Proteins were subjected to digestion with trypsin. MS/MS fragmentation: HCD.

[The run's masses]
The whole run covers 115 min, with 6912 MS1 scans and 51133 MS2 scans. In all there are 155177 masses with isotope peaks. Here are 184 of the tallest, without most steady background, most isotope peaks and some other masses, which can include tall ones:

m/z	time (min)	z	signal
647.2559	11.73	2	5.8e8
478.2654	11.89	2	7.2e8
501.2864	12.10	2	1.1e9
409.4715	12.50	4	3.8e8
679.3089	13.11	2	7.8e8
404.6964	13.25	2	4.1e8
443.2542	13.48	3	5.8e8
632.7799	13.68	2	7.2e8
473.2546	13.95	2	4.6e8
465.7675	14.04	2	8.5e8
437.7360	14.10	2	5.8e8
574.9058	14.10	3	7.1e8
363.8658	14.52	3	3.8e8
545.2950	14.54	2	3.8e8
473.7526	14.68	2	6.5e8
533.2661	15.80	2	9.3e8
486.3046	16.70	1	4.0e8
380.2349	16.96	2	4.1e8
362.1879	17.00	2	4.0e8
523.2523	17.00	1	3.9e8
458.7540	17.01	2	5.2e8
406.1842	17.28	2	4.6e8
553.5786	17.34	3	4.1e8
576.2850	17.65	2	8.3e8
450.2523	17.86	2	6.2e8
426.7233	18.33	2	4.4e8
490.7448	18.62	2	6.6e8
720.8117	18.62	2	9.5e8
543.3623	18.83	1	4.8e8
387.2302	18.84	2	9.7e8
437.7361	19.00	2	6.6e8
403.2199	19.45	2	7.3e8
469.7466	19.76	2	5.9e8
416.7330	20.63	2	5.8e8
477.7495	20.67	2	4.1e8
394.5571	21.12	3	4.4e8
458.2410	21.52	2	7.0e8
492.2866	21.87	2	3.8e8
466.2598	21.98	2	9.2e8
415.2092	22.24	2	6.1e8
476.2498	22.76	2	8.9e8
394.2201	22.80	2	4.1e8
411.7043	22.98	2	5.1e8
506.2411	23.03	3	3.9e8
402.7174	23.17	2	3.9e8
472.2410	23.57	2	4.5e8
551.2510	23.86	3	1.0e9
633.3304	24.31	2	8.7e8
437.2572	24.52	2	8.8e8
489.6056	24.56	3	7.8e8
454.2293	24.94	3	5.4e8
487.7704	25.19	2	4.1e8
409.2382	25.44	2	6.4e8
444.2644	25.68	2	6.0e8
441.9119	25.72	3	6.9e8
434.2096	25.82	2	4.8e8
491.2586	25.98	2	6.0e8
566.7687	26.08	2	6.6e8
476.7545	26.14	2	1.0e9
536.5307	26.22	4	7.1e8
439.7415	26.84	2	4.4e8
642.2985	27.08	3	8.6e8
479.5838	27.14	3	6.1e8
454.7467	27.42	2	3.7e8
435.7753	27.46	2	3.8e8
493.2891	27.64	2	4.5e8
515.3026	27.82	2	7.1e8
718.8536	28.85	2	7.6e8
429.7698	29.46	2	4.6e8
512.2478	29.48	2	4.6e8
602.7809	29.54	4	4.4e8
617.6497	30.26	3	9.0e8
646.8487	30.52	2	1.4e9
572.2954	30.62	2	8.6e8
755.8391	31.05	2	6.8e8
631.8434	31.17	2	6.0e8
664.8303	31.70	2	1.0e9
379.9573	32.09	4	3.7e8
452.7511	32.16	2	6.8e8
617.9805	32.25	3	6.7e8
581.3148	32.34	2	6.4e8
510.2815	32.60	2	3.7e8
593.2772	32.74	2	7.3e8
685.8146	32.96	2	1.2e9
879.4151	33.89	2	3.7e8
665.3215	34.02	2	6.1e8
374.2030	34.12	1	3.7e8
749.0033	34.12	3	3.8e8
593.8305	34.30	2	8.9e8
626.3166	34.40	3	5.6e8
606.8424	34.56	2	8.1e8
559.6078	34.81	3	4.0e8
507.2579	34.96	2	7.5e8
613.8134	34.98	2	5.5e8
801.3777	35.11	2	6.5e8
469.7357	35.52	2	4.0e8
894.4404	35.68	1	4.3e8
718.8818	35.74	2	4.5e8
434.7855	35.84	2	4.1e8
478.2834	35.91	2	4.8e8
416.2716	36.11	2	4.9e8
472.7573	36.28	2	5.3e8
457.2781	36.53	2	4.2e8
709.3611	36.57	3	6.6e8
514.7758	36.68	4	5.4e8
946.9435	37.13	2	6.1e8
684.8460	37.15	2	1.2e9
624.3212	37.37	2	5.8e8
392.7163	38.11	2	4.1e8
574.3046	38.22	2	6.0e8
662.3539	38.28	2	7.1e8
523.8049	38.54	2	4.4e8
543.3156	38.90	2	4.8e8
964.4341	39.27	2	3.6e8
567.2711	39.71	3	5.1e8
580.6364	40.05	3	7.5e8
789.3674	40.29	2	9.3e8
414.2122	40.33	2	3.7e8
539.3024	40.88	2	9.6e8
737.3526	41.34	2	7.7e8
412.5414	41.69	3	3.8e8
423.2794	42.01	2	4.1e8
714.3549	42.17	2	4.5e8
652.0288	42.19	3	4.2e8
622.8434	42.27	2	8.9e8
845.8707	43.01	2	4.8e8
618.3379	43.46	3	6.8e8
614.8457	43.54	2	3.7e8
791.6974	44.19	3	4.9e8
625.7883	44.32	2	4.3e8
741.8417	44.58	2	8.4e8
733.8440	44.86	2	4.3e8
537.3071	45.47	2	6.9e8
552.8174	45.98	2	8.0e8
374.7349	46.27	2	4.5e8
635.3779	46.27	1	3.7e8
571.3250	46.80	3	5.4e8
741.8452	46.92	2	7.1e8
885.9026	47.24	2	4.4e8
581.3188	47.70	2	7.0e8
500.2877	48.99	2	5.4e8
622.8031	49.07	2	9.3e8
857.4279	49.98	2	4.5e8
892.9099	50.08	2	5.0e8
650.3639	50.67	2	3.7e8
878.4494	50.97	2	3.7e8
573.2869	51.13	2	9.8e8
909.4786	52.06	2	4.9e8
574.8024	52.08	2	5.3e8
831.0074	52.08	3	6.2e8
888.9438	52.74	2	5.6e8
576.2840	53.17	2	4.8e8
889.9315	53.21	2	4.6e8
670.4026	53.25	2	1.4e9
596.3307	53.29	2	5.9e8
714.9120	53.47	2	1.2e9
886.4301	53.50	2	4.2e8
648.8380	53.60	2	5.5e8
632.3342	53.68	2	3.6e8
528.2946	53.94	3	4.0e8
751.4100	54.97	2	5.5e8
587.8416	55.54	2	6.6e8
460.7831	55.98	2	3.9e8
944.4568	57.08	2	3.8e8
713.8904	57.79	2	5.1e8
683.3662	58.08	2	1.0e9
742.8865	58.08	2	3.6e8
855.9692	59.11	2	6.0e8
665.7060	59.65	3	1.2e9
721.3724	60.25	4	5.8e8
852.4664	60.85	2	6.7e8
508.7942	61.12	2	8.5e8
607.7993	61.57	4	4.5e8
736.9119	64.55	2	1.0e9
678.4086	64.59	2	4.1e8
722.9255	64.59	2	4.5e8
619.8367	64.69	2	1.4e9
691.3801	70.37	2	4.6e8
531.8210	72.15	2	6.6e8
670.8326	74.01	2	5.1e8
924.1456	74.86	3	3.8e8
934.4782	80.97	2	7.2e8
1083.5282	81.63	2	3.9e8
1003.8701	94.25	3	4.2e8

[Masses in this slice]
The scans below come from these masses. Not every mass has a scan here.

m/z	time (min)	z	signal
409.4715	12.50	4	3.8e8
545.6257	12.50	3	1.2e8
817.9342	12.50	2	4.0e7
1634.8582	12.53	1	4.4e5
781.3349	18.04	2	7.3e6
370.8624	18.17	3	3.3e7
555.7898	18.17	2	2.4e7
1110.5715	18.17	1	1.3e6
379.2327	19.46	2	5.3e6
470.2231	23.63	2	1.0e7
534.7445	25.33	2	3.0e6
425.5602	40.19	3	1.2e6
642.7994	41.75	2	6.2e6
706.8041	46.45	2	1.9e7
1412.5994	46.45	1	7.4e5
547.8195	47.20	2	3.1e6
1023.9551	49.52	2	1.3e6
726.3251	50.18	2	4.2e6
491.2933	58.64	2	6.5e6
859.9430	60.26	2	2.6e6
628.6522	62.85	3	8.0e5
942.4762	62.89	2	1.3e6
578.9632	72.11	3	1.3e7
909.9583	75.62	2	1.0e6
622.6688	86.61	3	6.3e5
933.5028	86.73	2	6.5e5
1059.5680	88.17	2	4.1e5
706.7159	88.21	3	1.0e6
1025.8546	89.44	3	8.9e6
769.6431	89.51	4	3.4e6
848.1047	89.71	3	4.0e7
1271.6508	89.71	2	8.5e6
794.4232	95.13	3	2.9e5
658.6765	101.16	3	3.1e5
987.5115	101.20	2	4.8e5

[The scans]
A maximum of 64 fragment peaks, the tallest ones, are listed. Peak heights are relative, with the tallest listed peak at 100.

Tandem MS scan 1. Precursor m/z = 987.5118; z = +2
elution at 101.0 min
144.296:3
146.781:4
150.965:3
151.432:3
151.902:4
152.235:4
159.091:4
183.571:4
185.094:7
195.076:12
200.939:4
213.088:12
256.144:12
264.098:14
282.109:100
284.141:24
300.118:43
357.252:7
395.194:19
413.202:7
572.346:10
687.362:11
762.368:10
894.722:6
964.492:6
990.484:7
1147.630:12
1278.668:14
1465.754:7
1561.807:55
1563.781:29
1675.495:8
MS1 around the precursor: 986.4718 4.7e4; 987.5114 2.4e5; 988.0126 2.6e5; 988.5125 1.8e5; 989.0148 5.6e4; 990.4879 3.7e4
Best candidate: DPSIPWMSFLLDTNPLK
Assignment confidence: 0.99
Lower-ranked matches: -
Peak identities: y3 = 357.252, y5 = 572.346, y6 = 687.362, y10 = 1147.630, y11 = 1278.668, y13 = 1561.807, b2 = 213.088, b3 = 300.118, b4 = 413.202, b2-H2O = 195.076, b3-H2O = 282.109, b4-H2O = 395.194, a2 = 185.094, int(PW-CO) = 256.144, int(PW) = 284.141, imm W = 159.091

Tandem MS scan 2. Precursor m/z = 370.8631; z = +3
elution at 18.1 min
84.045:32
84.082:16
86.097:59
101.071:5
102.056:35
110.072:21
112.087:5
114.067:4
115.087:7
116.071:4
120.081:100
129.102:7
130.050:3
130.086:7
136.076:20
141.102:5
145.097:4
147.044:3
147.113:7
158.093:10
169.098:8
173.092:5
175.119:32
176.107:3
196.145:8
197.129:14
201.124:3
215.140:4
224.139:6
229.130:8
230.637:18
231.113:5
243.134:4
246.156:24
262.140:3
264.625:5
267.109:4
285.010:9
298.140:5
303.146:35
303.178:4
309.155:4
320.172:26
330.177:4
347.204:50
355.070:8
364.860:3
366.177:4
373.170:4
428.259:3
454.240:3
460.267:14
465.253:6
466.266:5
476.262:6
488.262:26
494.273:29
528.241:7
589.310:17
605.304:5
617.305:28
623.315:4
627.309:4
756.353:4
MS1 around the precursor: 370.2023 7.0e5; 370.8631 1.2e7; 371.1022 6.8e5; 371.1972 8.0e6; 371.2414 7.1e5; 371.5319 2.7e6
Best candidate: YRPAEFTAR
Assignment confidence: 0.99
Lower-ranked matches: -
Peak identities: y1 = 175.119, y2 = 246.156, y3 = 347.204, y4 = 494.273, y5 = 623.315, b2 = 320.172, b4 = 488.262, b5 = 617.305, b5^2 = 309.155, y1-NH3 = 158.093, y2-NH3 = 229.130, y3-NH3 = 330.177, y4-H2O = 476.262, y5-H2O = 605.304, y8-H2O^2 = 465.253, b2-NH3 = 303.146, a4 = 460.267, a5 = 589.310, prec-H2O^3 = 364.860, int(PA-CO) = 141.102, int(TA-CO) = 145.097, int(PA) = 169.098, int(TA) = 173.092, int(PAE) = 298.140, int(RPAE) = 454.240, imm E-H2O = 84.045, imm E = 102.056, imm R-NH3 = 112.087, imm F = 120.081, imm Y = 136.076

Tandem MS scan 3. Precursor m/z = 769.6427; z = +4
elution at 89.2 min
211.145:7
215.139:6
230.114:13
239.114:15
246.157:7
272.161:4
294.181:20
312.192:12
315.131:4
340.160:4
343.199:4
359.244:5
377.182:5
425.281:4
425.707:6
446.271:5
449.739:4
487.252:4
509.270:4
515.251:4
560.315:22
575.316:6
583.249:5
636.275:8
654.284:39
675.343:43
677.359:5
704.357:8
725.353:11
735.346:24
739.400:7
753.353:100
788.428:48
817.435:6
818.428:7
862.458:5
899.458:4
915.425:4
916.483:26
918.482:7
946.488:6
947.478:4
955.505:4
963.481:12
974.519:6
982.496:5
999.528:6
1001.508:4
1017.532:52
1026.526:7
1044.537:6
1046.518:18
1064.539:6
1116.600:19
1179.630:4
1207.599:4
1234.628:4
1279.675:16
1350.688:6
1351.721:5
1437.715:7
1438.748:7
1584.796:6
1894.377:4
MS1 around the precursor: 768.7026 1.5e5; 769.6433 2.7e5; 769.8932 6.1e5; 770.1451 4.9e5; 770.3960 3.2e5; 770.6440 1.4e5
Best candidate: THTQDAVPLTLGQEFSAYVTQLDNSIAR
Assignment confidence: 0.99
Lower-ranked matches: -
Peak identities: y2 = 246.157, y3 = 359.244, y4 = 446.271, y5 = 560.315, y6 = 675.343, y7 = 788.428, y8 = 916.483, y9 = 1017.532, y9^2 = 509.270, y10 = 1116.600, y11 = 1279.675, y12 = 1350.688, y13 = 1437.715, y14 = 1584.796, b2 = 239.114, b3 = 340.160, b5 = 583.249, b6 = 654.284, b7 = 753.353, b7^2 = 377.182, b8^2 = 425.707, b9 = 963.481, b10 = 1064.539, b12 = 1234.628, y8-NH3 = 899.458, y8-H2O^2 = 449.739, y9-H2O = 999.528, b6-H2O = 636.275, b7-H2O = 735.346, b10-H2O = 1046.518, a7 = 725.353, int(PL) = 211.145, int(LT) = 215.139, int(TQ) = 230.114, int(TLG) = 272.161, int(PLT-H2O) = 294.181, int(PLT) = 312.192, int(QDA) = 315.131, int(TQL) = 343.199

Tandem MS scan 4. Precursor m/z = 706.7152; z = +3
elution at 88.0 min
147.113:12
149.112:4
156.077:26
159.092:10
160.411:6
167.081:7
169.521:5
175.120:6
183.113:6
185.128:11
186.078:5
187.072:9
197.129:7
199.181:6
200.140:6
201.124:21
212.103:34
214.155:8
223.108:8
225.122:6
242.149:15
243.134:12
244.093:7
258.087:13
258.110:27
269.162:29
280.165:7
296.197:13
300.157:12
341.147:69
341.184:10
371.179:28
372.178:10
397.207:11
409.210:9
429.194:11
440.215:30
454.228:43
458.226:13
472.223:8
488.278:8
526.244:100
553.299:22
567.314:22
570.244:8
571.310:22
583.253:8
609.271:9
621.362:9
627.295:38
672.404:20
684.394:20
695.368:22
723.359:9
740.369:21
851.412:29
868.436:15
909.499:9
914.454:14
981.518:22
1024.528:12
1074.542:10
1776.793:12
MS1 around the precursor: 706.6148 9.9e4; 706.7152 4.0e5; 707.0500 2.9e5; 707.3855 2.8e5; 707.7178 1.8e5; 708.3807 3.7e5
Best candidate: AGELSLIPNEILQLTPC(+57.02)LH
Assignment confidence: 0.99
Lower-ranked matches: -
Peak identities: y1 = 156.077, y2 = 269.162, y3 = 429.194, y4 = 526.244, y5 = 627.295, y6 = 740.369, y7 = 868.436, y8 = 981.518, b3 = 258.110, b5 = 458.226, b6 = 571.310, b7 = 684.394, b10 = 1024.528, y7-NH3 = 851.412, b5-H2O = 440.215, b6-H2O = 553.299, int(LS-H2O) = 183.113, int(GE) = 187.072, int(LS) = 201.124, int(PN) = 212.103, int(LQ-CO) = 214.155, int(EL-H2O) = 225.122, int(LQ) = 242.149, int(EL) = 243.134, int(NE) = 244.093, int(GEL) = 300.157, int(PNE) = 341.147, int(IPNE) = 454.228, int(LTPC(+57.02)) = 472.223, int(PNEIL) = 567.314

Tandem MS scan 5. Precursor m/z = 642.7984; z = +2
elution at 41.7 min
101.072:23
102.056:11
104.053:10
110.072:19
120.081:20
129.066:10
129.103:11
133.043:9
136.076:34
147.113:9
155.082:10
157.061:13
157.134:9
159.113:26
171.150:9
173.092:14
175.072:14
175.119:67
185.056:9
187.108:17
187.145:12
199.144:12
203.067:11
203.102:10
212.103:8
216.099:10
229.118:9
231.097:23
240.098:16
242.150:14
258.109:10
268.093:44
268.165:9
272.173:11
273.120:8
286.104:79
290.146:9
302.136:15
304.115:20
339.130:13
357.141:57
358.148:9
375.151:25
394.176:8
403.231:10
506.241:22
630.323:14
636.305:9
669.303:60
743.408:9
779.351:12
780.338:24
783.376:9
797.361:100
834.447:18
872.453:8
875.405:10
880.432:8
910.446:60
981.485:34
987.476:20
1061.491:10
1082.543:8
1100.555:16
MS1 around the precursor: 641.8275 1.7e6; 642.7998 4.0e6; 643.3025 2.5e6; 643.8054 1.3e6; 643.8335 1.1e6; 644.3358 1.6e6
Best candidate: DSTAIQYCIDR
Assignment confidence: 0.99
Lower-ranked matches: -
Peak identities: y1 = 175.119, y2 = 290.146, y3 = 403.231, y4 = 506.241, y5 = 669.303, y6 = 797.361, y7 = 910.446, y8 = 981.485, b2 = 203.067, b3 = 304.115, b4 = 375.151, y2-NH3 = 273.120, y6-NH3 = 780.338, b2-H2O = 185.056, b3-H2O = 286.104, b4-H2O = 357.141, a2 = 175.072, int(TA-H2O) = 155.082, int(TA) = 173.092, int(ID) = 229.118, int(IQ) = 242.150, imm Q = 101.072, imm Y = 136.076

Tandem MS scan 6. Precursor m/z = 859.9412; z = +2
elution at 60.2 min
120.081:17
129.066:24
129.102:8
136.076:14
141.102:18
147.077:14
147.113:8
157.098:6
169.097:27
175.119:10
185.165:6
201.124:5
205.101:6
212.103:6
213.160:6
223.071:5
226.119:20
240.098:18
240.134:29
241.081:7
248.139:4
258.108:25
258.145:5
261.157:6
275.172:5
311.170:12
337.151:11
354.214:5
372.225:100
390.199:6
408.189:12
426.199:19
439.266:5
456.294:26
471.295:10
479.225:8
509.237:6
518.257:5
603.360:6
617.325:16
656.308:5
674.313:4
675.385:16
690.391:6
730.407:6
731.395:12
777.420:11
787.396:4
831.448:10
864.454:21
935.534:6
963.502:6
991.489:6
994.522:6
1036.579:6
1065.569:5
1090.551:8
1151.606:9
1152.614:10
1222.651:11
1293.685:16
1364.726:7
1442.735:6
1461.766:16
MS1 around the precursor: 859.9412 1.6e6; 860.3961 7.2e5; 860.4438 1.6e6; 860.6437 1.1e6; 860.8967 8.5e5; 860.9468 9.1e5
Best candidate: EQPAAADTFLGFVPQK
Assignment confidence: 0.99
Lower-ranked matches: -
Peak identities: y1 = 147.113, y2 = 275.172, y3 = 372.225, y4 = 471.295, y6 = 675.385, y8 = 935.534, y9 = 1036.579, y10 = 1151.606, y11 = 1222.651, y12 = 1293.685, y13 = 1364.726, y14 = 1461.766, y14^2 = 731.395, b2 = 258.108, b4 = 426.199, y1-H2O = 129.102, y2-NH3 = 258.145, y3-H2O = 354.214, b2-H2O = 240.098, b2-NH3 = 241.081, b3-H2O = 337.151, b4-H2O = 408.189, b5-H2O = 479.225, int(PA-CO) = 141.102, int(PA) = 169.097, int(QP) = 226.119, int(PAA) = 240.134, int(PAAA) = 311.170, imm F = 120.081, y10 isotope = 1152.614

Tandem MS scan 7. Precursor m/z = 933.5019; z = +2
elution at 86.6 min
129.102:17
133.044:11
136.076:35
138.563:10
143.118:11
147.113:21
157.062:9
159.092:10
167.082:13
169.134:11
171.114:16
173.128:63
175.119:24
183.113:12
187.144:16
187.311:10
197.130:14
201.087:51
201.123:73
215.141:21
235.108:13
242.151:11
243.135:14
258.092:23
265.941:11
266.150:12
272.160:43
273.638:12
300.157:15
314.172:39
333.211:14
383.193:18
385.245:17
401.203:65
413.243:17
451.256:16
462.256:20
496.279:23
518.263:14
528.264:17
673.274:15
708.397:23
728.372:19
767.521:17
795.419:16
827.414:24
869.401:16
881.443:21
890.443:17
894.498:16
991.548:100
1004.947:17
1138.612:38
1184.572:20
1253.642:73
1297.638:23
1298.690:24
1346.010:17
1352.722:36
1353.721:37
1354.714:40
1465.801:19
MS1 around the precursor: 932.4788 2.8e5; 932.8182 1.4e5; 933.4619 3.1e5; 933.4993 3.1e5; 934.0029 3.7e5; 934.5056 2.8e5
Best candidate: TVAELVDFPVSFVESVK
Assignment confidence: 0.99
Lower-ranked matches: -
Peak identities: y1 = 147.113, y3 = 333.211, y4 = 462.256, y6 = 708.397, y7 = 795.419, y8 = 894.498, y9 = 991.548, y9^2 = 496.279, y10 = 1138.612, y11 = 1253.642, y12 = 1352.722, y13 = 1465.801, b2 = 201.123, b3 = 272.160, b4 = 401.203, b7 = 728.372, y1-H2O = 129.102, b2-H2O = 183.113, b4-H2O = 383.193, a2 = 173.128, int(VA-CO) = 143.118, int(PV-CO) = 169.134, int(VA) = 171.114, int(PV) = 197.130, int(AE) = 201.087, int(EL-CO) = 215.141, int(SF) = 235.108, int(EL) = 243.135, int(VAE) = 300.157, int(AEL) = 314.172, int(VAEL) = 413.243, y12 isotope = 1353.721, y12 2nd isotope = 1354.714

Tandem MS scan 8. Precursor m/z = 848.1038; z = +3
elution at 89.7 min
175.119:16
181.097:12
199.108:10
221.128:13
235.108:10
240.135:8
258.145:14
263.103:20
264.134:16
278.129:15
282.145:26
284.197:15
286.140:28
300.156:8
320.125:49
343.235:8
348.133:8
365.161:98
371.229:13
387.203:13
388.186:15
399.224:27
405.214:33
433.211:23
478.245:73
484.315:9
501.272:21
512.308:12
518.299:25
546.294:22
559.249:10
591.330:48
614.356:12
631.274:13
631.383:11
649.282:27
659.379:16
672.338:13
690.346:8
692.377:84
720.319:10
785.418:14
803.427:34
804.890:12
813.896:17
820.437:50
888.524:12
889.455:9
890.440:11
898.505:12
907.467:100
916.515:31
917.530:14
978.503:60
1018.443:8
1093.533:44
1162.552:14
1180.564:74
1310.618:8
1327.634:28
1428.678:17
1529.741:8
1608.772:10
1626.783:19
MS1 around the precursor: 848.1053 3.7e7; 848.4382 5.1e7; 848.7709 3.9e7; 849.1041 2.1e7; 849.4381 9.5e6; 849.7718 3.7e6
Best candidate: FDGLLLSGLPTTFSDASQTLISCR
Assignment confidence: 0.99
Lower-ranked matches: -
Peak identities: y1 = 175.119, y2 = 278.129, y3 = 365.161, y4 = 478.245, y5 = 591.330, y6 = 692.377, y7 = 820.437, y8 = 907.467, y9 = 978.503, y10 = 1093.533, y11 = 1180.564, y12 = 1327.634, y13 = 1428.678, y14 = 1529.741, y15 = 1626.783, y15^2 = 813.896, b2 = 263.103, b3 = 320.125, b4 = 433.211, b5 = 546.294, b6 = 659.379, b8 = 803.427, b9 = 916.515, y3-NH3 = 348.133, y8-H2O = 889.455, y8-NH3 = 890.440, y11-H2O = 1162.552, y12-NH3 = 1310.618, y15-H2O = 1608.772, y15-H2O^2 = 804.890, b8-H2O = 785.418, b9-H2O = 898.505, a2 = 235.108, a4 = 405.214, a5 = 518.299, a6 = 631.383, a9 = 888.524, int(PT-H2O) = 181.097, int(PT) = 199.108, int(LSG-H2O) = 240.135, int(LSG) = 258.145, int(PTT-H2O) = 282.145, int(GLL) = 284.197, int(DGL) = 286.140, int(PTT) = 300.156, int(LLSG) = 371.229, int(ASQT) = 388.186, int(DGLL) = 399.224, int(PTTFSD) = 649.282

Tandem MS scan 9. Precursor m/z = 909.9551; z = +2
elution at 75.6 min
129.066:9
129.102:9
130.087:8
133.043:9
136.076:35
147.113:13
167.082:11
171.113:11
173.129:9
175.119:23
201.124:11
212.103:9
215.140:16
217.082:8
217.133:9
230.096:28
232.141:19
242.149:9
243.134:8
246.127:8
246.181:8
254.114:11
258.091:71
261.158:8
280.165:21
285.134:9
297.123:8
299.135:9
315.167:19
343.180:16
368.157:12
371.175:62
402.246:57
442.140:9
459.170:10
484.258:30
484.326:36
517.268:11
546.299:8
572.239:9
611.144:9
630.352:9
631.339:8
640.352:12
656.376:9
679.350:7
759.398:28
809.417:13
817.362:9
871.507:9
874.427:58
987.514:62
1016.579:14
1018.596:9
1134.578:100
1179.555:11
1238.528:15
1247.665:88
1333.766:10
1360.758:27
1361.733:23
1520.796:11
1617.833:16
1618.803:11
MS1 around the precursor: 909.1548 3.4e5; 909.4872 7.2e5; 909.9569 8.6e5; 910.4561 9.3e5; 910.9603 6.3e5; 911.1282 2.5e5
Best candidate: NSPC(+57.02)ILFIDEIDAVGR
Assignment confidence: 0.99
Lower-ranked matches: -
Peak identities: y1 = 175.119, y2 = 232.141, y4 = 402.246, y5 = 517.268, y6 = 630.352, y7 = 759.398, y8 = 874.427, y9 = 987.514, y10 = 1134.578, y11 = 1247.665, y12 = 1360.758, y13 = 1520.796, y14 = 1617.833, y14^2 = 809.417, b3 = 299.135, b4 = 459.170, b4-NH3 = 442.140, int(AV) = 171.113, int(EI-CO) = 215.140, int(PC(+57.02)-CO) = 230.096, int(EI) = 243.134, int(PC(+57.02)) = 258.091, int(LF) = 261.158, int(PC(+57.02)I) = 371.175, int(PC(+57.02)IL) = 484.258, imm C(cam) = 133.043

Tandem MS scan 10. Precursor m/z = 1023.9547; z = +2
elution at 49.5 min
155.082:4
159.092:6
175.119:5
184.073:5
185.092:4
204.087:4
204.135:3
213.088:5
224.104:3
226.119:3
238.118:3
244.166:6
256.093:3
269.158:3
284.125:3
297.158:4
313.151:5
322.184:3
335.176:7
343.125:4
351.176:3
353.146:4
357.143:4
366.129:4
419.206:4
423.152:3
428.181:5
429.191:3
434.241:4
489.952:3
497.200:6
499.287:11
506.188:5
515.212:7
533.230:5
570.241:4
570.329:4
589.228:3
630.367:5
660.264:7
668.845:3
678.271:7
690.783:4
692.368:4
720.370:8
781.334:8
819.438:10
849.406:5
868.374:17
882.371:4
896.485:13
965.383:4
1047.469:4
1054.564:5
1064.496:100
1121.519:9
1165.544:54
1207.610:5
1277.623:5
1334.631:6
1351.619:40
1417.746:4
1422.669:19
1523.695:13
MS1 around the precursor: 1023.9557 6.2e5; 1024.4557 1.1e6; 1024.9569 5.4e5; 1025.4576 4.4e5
Best candidate: YSDGTTAWTPVSC(+57.02)ANNFR
Assignment confidence: 0.99
Lower-ranked matches: -
Peak identities: y1 = 175.119, y2 = 322.184, y6 = 781.334, y7 = 868.374, y9 = 1064.496, y10 = 1165.544, y11 = 1351.619, y12 = 1422.669, y13 = 1523.695, b3 = 366.129, b4 = 423.152, b8 = 882.371, y3-NH3 = 419.206, y9-NH3 = 1047.469, b5-H2O = 506.188, b7-H2O = 678.271, imm W = 159.092

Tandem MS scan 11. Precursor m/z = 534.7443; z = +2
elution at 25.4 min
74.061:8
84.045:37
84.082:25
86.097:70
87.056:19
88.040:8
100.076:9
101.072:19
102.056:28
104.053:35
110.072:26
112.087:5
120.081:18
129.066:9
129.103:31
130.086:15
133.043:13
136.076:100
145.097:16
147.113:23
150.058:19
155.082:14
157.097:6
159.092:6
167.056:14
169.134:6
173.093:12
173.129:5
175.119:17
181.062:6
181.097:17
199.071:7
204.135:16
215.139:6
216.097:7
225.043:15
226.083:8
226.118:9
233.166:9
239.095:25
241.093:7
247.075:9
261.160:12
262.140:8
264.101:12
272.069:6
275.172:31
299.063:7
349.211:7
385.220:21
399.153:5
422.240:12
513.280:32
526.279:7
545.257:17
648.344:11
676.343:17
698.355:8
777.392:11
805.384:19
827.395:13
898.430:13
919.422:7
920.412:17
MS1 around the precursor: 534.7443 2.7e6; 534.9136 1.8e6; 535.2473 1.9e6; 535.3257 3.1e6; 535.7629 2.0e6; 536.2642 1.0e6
Best candidate: RIDQYENM
Assignment confidence: 0.98
Lower-ranked matches: -
Peak identities: y1 = 150.058, y2 = 264.101, b3 = 385.220, b4 = 513.280, b5 = 676.343, b6 = 805.384, b7 = 919.422, y2-NH3 = 247.075, a5 = 648.344, a6 = 777.392, imm E-H2O = 84.045, imm L/I = 86.097, imm N = 87.056, imm D = 88.040, imm Q = 101.072, imm E = 102.056, imm M = 104.053, imm R-NH3 = 112.087, imm Y = 136.076

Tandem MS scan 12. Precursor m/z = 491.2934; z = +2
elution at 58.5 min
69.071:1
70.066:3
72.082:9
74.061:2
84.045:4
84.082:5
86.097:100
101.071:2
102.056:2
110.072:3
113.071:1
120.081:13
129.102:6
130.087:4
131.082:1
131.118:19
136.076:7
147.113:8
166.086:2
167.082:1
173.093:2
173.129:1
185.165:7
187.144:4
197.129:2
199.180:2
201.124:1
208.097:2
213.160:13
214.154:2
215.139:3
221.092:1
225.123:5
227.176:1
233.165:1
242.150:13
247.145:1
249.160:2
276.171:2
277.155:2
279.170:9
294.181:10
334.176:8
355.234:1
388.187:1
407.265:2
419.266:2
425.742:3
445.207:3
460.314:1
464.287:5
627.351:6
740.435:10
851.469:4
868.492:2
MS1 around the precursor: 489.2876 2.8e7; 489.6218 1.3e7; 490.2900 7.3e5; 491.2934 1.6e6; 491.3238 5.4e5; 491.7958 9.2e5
Best candidate: LQLYGLFK
Assignment confidence: 0.99
Lower-ranked matches: -
Peak identities: y1 = 147.113, y2 = 294.181, y3 = 407.265, y4 = 464.287, y5 = 627.351, y6 = 740.435, y7 = 868.492, b2 = 242.150, b3 = 355.234, y1-H2O = 129.102, y1-NH3 = 130.087, y2-H2O = 276.171, y2-NH3 = 277.155, y7-NH3 = 851.469, b2-NH3 = 225.123, a2 = 214.154, int(YG) = 221.092, int(LYG) = 334.176, imm Q-NH3 = 84.045, imm K-NH3 = 84.082, imm L/I = 86.097, imm Q = 101.071, imm F = 120.081, imm Y = 136.076

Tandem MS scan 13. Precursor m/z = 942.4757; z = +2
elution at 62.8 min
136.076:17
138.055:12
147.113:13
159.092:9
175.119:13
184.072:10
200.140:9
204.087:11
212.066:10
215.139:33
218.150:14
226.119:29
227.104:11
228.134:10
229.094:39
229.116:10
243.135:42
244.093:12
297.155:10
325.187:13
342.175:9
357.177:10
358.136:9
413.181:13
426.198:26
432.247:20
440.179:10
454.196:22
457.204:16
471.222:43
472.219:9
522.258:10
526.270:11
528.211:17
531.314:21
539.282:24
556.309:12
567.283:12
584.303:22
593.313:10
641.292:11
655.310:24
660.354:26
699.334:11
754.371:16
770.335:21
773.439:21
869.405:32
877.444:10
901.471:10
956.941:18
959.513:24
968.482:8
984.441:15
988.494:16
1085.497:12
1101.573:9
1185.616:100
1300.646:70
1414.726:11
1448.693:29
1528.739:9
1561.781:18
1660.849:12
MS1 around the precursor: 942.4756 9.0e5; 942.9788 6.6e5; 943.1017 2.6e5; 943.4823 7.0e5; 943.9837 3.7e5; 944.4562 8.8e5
Best candidate: LENNIDPEWLEVDVAK
Assignment confidence: 0.99
Lower-ranked matches: -
Peak identities: y1 = 147.113, y2 = 218.150, y4 = 432.247, y5 = 531.314, y6 = 660.354, y7 = 773.439, y8 = 959.513, y10 = 1185.616, y10^2 = 593.313, y11 = 1300.646, b2 = 243.135, b3 = 357.177, b4 = 471.222, b5 = 584.303, b6 = 699.334, y2-H2O = 200.140, b4-NH3 = 454.196, b5-NH3 = 567.283, a2 = 215.139, a5 = 556.309, int(PE) = 227.104, int(NI) = 228.134, int(NN) = 229.094, int(ID) = 229.116, int(EN) = 244.093, int(NNI) = 342.175, int(ENN) = 358.136, int(PEW) = 413.181, int(NNID) = 457.204, int(PEWL) = 526.270, int(DPEW) = 528.211, int(PEWLE) = 655.310, imm W = 159.092

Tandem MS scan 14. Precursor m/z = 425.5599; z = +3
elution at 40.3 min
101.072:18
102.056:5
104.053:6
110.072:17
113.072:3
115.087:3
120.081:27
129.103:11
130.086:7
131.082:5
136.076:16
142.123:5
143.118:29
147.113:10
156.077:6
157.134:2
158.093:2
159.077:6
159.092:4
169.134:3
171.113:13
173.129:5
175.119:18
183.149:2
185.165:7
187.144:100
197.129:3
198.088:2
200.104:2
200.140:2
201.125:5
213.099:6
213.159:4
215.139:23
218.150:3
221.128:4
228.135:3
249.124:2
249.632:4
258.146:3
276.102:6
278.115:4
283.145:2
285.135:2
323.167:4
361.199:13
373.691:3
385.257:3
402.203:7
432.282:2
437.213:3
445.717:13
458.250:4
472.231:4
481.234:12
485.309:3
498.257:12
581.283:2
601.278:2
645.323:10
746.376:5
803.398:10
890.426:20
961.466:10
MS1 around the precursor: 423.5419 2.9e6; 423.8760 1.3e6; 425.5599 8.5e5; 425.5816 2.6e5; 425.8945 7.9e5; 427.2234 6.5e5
Best candidate: TLVASGTFHWR
Assignment confidence: 0.99
Lower-ranked matches: -
Peak identities: y1 = 175.119, y2 = 361.199, y3 = 498.257, y3^2 = 249.632, y4 = 645.323, y4^2 = 323.167, y5 = 746.376, y5^2 = 373.691, y6 = 803.398, y6^2 = 402.203, y7 = 890.426, y7^2 = 445.717, y8 = 961.466, y8^2 = 481.234, b2 = 215.139, y1-NH3 = 158.093, y8-H2O^2 = 472.231, b2-H2O = 197.129, a2 = 187.144, int(AS-CO) = 131.082, int(VA-CO) = 143.118, int(AS) = 159.077, int(VA) = 171.113, int(LV-CO) = 185.165, int(LV) = 213.159, int(TF-CO) = 221.128, int(TF) = 249.124, int(VAS) = 258.146, int(FH) = 285.135, imm H = 110.072, imm F = 120.081, imm W = 159.092

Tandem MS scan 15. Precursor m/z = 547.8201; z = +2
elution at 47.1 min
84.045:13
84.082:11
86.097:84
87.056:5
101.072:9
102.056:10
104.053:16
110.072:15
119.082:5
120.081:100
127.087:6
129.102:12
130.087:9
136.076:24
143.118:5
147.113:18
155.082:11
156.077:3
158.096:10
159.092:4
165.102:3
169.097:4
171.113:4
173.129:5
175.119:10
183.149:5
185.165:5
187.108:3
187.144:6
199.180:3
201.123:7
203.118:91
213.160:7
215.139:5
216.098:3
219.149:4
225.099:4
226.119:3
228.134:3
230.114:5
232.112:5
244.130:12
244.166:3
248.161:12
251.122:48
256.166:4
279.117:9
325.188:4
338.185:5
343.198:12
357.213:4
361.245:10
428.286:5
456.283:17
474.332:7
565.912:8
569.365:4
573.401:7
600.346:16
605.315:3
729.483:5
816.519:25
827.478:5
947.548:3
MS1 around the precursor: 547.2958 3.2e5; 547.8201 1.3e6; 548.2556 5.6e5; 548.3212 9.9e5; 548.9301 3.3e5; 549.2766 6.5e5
Best candidate: FMSGVVLITK
Assignment confidence: 0.99
Lower-ranked matches: -
Peak identities: y1 = 147.113, y2 = 248.161, y3 = 361.245, y4 = 474.332, y5 = 573.401, y7 = 729.483, y8 = 816.519, y9 = 947.548, b2 = 279.117, y1-H2O = 129.102, y1-NH3 = 130.087, a2 = 251.122, int(VL-CO) = 185.165, int(IT-CO) = 187.144, int(VL) = 213.160, int(IT) = 215.139, int(SGV-H2O) = 226.119, int(SGV) = 244.130, int(GVV) = 256.166, int(SGVV) = 343.198, imm K-NH3 = 84.082, imm L/I = 86.097, imm M = 104.053, imm F = 120.081

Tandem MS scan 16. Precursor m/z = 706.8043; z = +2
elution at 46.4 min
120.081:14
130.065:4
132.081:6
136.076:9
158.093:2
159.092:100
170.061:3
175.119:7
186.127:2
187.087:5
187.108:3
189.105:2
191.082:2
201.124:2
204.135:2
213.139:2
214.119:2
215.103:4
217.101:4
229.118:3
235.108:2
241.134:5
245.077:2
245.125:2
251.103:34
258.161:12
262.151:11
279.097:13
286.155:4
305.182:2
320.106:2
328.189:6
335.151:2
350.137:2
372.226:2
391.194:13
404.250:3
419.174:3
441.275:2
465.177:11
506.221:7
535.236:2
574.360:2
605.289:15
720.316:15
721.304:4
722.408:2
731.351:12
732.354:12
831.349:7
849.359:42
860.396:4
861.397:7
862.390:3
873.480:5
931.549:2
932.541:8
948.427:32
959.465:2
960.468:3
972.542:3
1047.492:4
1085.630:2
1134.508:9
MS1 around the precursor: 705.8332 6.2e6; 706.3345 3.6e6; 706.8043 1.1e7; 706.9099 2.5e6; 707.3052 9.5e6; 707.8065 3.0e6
Best candidate: DYWVEDVDESR
Assignment confidence: 0.99
Lower-ranked matches: -
Peak identities: y1 = 175.119, y2 = 262.151, y3 = 391.194, y4 = 506.221, y5 = 605.289, y6 = 720.316, y7 = 849.359, y8 = 948.427, y9 = 1134.508, b2 = 279.097, b3 = 465.177, y1-NH3 = 158.093, y2-NH3 = 245.125, y7-H2O = 831.349, a2 = 251.103, int(VE-CO) = 201.124, int(VE) = 229.118, int(ED) = 245.077, int(WV-CO) = 258.161, int(WV) = 286.155, imm Y = 136.076, imm W = 159.092
Another precursor seems to contribute: VDILVNNAGIVTGK, charge 2, m/z 706.91; its peaks: y2 = 204.135, b2 = 215.103, y3 = 305.182, b3 = 328.189, y4 = 404.250, y6 = 574.360, y9 = 873.480, y10 = 972.542, y11 = 1085.630

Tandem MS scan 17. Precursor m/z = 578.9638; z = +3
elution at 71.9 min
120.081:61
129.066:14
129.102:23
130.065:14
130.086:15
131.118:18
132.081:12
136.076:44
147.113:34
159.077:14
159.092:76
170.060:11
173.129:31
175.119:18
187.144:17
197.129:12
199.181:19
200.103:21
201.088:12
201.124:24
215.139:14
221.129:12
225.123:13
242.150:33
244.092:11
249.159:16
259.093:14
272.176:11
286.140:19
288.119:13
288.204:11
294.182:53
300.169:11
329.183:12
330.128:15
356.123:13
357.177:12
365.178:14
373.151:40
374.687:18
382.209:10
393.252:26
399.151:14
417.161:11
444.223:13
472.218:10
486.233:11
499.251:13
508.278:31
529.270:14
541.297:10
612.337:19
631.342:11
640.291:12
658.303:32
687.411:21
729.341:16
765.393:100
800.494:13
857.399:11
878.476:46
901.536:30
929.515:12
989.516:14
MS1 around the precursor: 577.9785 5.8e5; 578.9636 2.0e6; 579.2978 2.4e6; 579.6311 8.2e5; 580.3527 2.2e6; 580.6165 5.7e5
Best candidate: LQSAEEAQLWADVFK
Assignment confidence: 0.99
Lower-ranked matches: -
Peak identities: y1 = 147.113, y2 = 294.182, y3 = 393.252, y3^2 = 197.129, y4 = 508.278, y6 = 765.393, y7 = 878.476, b2 = 242.150, b3 = 329.183, b6 = 658.303, b7 = 729.341, b8 = 857.399, y1-H2O = 129.102, y1-NH3 = 130.086, y6-NH3^2 = 374.687, y8-NH3 = 989.516, b2-NH3 = 225.123, b4-H2O = 382.209, b6-H2O = 640.291, int(SA) = 159.077, int(AQ) = 200.103, int(AE) = 201.088, int(EE) = 259.093, int(LW-CO) = 272.176, int(ADV) = 286.140, int(SAE) = 288.119, int(LW) = 300.169, int(AEE) = 330.128, int(WAD) = 373.151, int(SAEE) = 417.161, int(WADV) = 472.218, int(LWAD) = 486.233, imm F = 120.081, imm W = 159.092

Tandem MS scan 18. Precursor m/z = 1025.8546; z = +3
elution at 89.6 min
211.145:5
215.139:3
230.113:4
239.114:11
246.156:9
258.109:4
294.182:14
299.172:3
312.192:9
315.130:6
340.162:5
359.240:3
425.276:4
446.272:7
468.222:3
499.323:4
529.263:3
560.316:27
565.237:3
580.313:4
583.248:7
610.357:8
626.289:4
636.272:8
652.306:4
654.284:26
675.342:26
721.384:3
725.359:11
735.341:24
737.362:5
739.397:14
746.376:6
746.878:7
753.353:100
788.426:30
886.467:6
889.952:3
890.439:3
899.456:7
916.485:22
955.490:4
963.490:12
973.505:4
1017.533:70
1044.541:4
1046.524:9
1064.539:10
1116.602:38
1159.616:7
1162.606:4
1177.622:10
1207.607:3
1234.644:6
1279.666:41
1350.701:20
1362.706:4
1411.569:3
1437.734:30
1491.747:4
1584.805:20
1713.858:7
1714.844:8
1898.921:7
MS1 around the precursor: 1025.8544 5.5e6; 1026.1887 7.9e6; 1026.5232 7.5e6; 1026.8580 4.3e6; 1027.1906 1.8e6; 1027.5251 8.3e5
Same neutral mass as scan 3, in a different charge state and at about the same time. Shared peaks include that scan's y7, y8, y9, y10, y11, y12, y13 and y14.
Best candidate: THTQDAVPLTLGQEFSAYVTQLDNSIAR
Assignment confidence: 0.99
Lower-ranked matches: -
Peak identities: y2 = 246.156, y3 = 359.240, y4 = 446.272, y5 = 560.316, y6 = 675.342, y7 = 788.426, y8 = 916.485, y9 = 1017.533, y10 = 1116.602, y11 = 1279.666, y12 = 1350.701, y13 = 1437.734, y14 = 1584.805, y15 = 1713.858, y17 = 1898.921, b2 = 239.114, b3 = 340.162, b4 = 468.222, b5 = 583.248, b6 = 654.284, b7 = 753.353, b9 = 963.490, b10 = 1064.539, b11 = 1177.622, b12 = 1234.644, b13 = 1362.706, b14 = 1491.747, b14^2 = 746.376, y8-NH3 = 899.456, b5-H2O = 565.237, b6-H2O = 636.272, b7-H2O = 735.341, b10-H2O = 1046.524, b11-H2O = 1159.616, b11-H2O^2 = 580.313, b17-NH3^2 = 890.439, a6 = 626.289, a7 = 725.359, int(PL) = 211.145, int(LT) = 215.139, int(TQ) = 230.113, int(QE) = 258.109, int(PLT-H2O) = 294.182, int(LGQ) = 299.172, int(PLT) = 312.192, int(QDA) = 315.130, int(PLTL) = 425.276, int(PLTLGQ) = 610.357, b14^2 isotope = 746.878

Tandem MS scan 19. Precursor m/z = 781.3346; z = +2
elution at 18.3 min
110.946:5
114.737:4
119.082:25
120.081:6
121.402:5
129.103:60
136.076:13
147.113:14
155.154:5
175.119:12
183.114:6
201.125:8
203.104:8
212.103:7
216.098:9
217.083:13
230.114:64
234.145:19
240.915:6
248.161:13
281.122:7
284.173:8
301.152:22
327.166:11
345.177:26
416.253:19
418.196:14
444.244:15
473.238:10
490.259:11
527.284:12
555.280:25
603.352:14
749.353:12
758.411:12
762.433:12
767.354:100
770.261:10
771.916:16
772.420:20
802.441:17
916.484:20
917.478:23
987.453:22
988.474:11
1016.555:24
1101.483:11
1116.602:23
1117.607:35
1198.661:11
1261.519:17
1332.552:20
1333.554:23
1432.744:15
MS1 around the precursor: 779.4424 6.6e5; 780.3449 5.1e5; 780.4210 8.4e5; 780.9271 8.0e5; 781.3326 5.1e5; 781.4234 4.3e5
Best candidate: TQAC(+57.02)NGYPDSGYTK
Assignment confidence: 0.99
Lower-ranked matches: -
Peak identities: y1 = 147.113, y2 = 248.161, y5 = 555.280, y7 = 767.354, y9 = 987.453, y10 = 1101.483, y11 = 1261.519, y12 = 1332.552, b2 = 230.114, b3 = 301.152, y1-H2O = 129.103, y7-H2O = 749.353, b2-H2O = 212.103, imm Y = 136.076, y12 isotope = 1333.554

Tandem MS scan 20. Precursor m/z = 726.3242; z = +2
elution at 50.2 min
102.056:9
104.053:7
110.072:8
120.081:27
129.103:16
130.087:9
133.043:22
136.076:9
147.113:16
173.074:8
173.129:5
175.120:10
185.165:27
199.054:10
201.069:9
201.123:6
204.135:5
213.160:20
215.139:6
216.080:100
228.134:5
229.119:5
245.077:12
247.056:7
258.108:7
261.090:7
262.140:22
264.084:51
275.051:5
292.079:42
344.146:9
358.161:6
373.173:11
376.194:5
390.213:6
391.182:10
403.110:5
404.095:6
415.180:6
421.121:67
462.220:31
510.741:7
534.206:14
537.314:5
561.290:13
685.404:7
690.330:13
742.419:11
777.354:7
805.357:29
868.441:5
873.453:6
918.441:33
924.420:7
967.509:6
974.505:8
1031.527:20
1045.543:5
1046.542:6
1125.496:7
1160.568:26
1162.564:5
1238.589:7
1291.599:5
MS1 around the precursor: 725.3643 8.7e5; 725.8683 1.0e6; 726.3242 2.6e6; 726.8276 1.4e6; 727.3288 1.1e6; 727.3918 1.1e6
Best candidate: C(+57.02)MELIDEVAEDK
Assignment confidence: 0.99
Lower-ranked matches: -
Peak identities: y1 = 147.113, y2 = 262.140, y3 = 391.182, y4 = 462.220, y5 = 561.290, y6 = 690.330, y7 = 805.357, y8 = 918.441, y9 = 1031.527, y10 = 1160.568, y11 = 1291.599, b2 = 292.079, b3 = 421.121, b4 = 534.206, y1-H2O = 129.103, y1-NH3 = 130.087, y3-H2O = 373.173, b3-H2O = 403.110, a1 = 133.043, a2 = 264.084, int(ID-CO) = 201.123, int(ID) = 229.119, int(DE) = 245.077, int(ME) = 261.090, int(DEV) = 344.146, int(IDE) = 358.161, int(DEVA) = 415.180, imm E = 102.056, imm M = 104.053
Another precursor seems to contribute: IVLNSFSNGEWGK, charge 2, m/z 725.87; its peaks: y2 = 204.135, b2 = 213.160, y3 = 390.213, y7 = 777.354, y8 = 924.420, y10 = 1125.496, y11 = 1238.589

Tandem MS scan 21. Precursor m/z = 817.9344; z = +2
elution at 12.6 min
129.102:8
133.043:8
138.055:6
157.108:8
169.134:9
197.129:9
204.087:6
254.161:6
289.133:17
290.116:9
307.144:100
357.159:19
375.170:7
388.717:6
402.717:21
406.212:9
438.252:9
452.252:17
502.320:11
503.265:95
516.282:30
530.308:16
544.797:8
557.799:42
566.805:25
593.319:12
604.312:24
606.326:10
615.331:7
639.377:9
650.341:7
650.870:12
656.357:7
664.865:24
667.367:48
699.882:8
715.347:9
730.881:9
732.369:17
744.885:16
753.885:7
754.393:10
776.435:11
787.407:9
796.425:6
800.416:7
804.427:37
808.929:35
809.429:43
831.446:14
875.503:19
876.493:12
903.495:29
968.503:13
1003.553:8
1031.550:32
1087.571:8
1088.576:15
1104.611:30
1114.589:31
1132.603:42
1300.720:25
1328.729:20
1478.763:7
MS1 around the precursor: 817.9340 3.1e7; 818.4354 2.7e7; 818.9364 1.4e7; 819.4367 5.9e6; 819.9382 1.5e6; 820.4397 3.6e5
Best candidate: RPYIHHVQTPVC(+57.02)K
Assignment confidence: 0.99
Lower-ranked matches: -
Peak identities: y2 = 307.144, y3 = 406.212, y4 = 503.265, y5 = 604.312, y6 = 732.369, y7 = 831.446, y8 = 968.503, y12 = 1478.763, b2 = 254.161, b4 = 530.308, b5 = 667.367, b6 = 804.427, b6^2 = 402.717, b7 = 903.495, b7^2 = 452.252, b8 = 1031.550, b8^2 = 516.282, b9 = 1132.603, b9^2 = 566.805, b10^2 = 615.331, b11 = 1328.729, b11^2 = 664.865, b12^2 = 744.885, y1-H2O = 129.102, y2-H2O = 289.133, y2-NH3 = 290.116, y6-NH3 = 715.347, y12-H2O^2 = 730.881, b5-NH3 = 650.341, b6-NH3 = 787.407, b9-H2O = 1114.589, b9-H2O^2 = 557.799, b10-H2O^2 = 606.326, b11-NH3^2 = 656.357, a5 = 639.377, a6 = 776.435, a7 = 875.503, a8 = 1003.553, a9 = 1104.611, prec-H2O^2 = 808.929, int(PV-CO) = 169.134, int(PV) = 197.129, int(PVC(+57.02)) = 357.159, imm C(cam) = 133.043, prec-H2O^2 isotope = 809.429

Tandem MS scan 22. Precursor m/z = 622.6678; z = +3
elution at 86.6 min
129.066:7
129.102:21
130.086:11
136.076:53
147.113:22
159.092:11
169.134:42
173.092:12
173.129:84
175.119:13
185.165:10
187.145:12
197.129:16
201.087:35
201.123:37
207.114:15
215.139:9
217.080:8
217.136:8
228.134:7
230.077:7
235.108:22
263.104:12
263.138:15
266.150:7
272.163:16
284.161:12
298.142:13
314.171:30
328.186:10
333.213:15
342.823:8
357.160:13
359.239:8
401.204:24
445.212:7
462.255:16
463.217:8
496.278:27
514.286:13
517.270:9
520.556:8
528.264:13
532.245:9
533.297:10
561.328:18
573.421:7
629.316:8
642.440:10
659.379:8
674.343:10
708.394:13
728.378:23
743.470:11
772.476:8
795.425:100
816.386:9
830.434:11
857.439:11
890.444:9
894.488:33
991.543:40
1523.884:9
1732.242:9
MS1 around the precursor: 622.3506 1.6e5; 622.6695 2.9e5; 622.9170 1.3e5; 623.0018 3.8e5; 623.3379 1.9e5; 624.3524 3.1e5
Same neutral mass as scan 7, in a different charge state and at about the same time. Recurring here: scan 7's y1, y3, y4, y6, y7, y8, y9 and y9^2.
Best candidate: TVAELVDFPVSFVESVK
Assignment confidence: 0.99
Lower-ranked matches: -
Peak identities: y1 = 147.113, y3 = 333.213, y4 = 462.255, y5 = 561.328, y6 = 708.394, y7 = 795.425, y8 = 894.488, y9 = 991.543, y9^2 = 496.278, b2 = 201.123, b3 = 272.163, b4 = 401.204, b5 = 514.286, b7 = 728.378, y1-H2O = 129.102, y1-NH3 = 130.086, b8-H2O = 857.439, a2 = 173.129, int(PV-CO) = 169.134, int(AE-CO) = 173.092, int(PV) = 197.129, int(AE) = 201.087, int(SF-CO) = 207.114, int(ES) = 217.080, int(SF) = 235.108, int(DF) = 263.104, int(PVS-H2O) = 266.150, int(PVS) = 284.161, int(AEL) = 314.171, int(LVD) = 328.186, int(SFVE) = 463.217

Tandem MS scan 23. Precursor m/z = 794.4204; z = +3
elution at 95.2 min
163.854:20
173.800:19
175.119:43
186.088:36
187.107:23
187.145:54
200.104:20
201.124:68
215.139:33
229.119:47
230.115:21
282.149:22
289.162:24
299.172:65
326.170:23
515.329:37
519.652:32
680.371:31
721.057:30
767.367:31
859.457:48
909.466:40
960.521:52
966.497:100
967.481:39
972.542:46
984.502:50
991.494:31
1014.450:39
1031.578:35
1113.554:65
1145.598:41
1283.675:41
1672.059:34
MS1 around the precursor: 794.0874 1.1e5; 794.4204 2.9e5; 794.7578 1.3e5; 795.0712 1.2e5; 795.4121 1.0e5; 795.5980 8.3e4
Best candidate: NALATGVVEEIAVFGAASDAFSLK as its M+1 isotope
Assignment confidence: 0.90
Lower-ranked matches: -
Peak identities: y6 = 680.371, y9 = 909.466, y10 = 966.497, y11 = 1113.554, y13 = 1283.675, b2 = 186.088, b3 = 299.172, b10 = 984.502, b3-NH3 = 282.149, b10-NH3 = 967.481, int(GAA) = 200.104, int(ATG) = 230.115

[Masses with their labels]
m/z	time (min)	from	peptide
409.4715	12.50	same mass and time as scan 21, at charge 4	RPYIHHVQTPVC(+57.02)K
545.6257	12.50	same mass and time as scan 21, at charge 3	RPYIHHVQTPVC(+57.02)K
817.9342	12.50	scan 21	RPYIHHVQTPVC(+57.02)K
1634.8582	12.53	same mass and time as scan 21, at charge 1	RPYIHHVQTPVC(+57.02)K
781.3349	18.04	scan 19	TQAC(+57.02)NGYPDSGYTK
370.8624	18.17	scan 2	YRPAEFTAR
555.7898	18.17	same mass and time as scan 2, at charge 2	YRPAEFTAR
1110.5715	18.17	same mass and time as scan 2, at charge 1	YRPAEFTAR
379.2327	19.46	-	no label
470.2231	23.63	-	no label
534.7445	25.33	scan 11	RIDQYENM
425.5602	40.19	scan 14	TLVASGTFHWR
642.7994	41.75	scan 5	DSTAIQYCIDR
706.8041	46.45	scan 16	DYWVEDVDESR
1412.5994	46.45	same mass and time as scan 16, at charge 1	DYWVEDVDESR
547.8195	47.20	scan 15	FMSGVVLITK
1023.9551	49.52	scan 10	YSDGTTAWTPVSC(+57.02)ANNFR
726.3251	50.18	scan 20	C(+57.02)MELIDEVAEDK
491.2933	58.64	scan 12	LQLYGLFK
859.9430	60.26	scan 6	EQPAAADTFLGFVPQK
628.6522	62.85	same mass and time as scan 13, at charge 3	LENNIDPEWLEVDVAK
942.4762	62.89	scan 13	LENNIDPEWLEVDVAK
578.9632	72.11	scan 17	LQSAEEAQLWADVFK
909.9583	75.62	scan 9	NSPC(+57.02)ILFIDEIDAVGR
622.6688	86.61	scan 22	TVAELVDFPVSFVESVK
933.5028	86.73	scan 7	TVAELVDFPVSFVESVK
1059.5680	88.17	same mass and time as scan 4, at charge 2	AGELSLIPNEILQLTPC(+57.02)LH
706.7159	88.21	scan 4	AGELSLIPNEILQLTPC(+57.02)LH
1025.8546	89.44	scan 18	THTQDAVPLTLGQEFSAYVTQLDNSIAR
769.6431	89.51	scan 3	THTQDAVPLTLGQEFSAYVTQLDNSIAR
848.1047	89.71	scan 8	FDGLLLSGLPTTFSDASQTLISCR
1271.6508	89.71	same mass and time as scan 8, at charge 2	FDGLLLSGLPTTFSDASQTLISCR
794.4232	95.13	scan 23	NALATGVVEEIAVFGAASDAFSLK as its M+1 isotope
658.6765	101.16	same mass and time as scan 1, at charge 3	DPSIPWMSFLLDTNPLK
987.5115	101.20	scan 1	DPSIPWMSFLLDTNPLK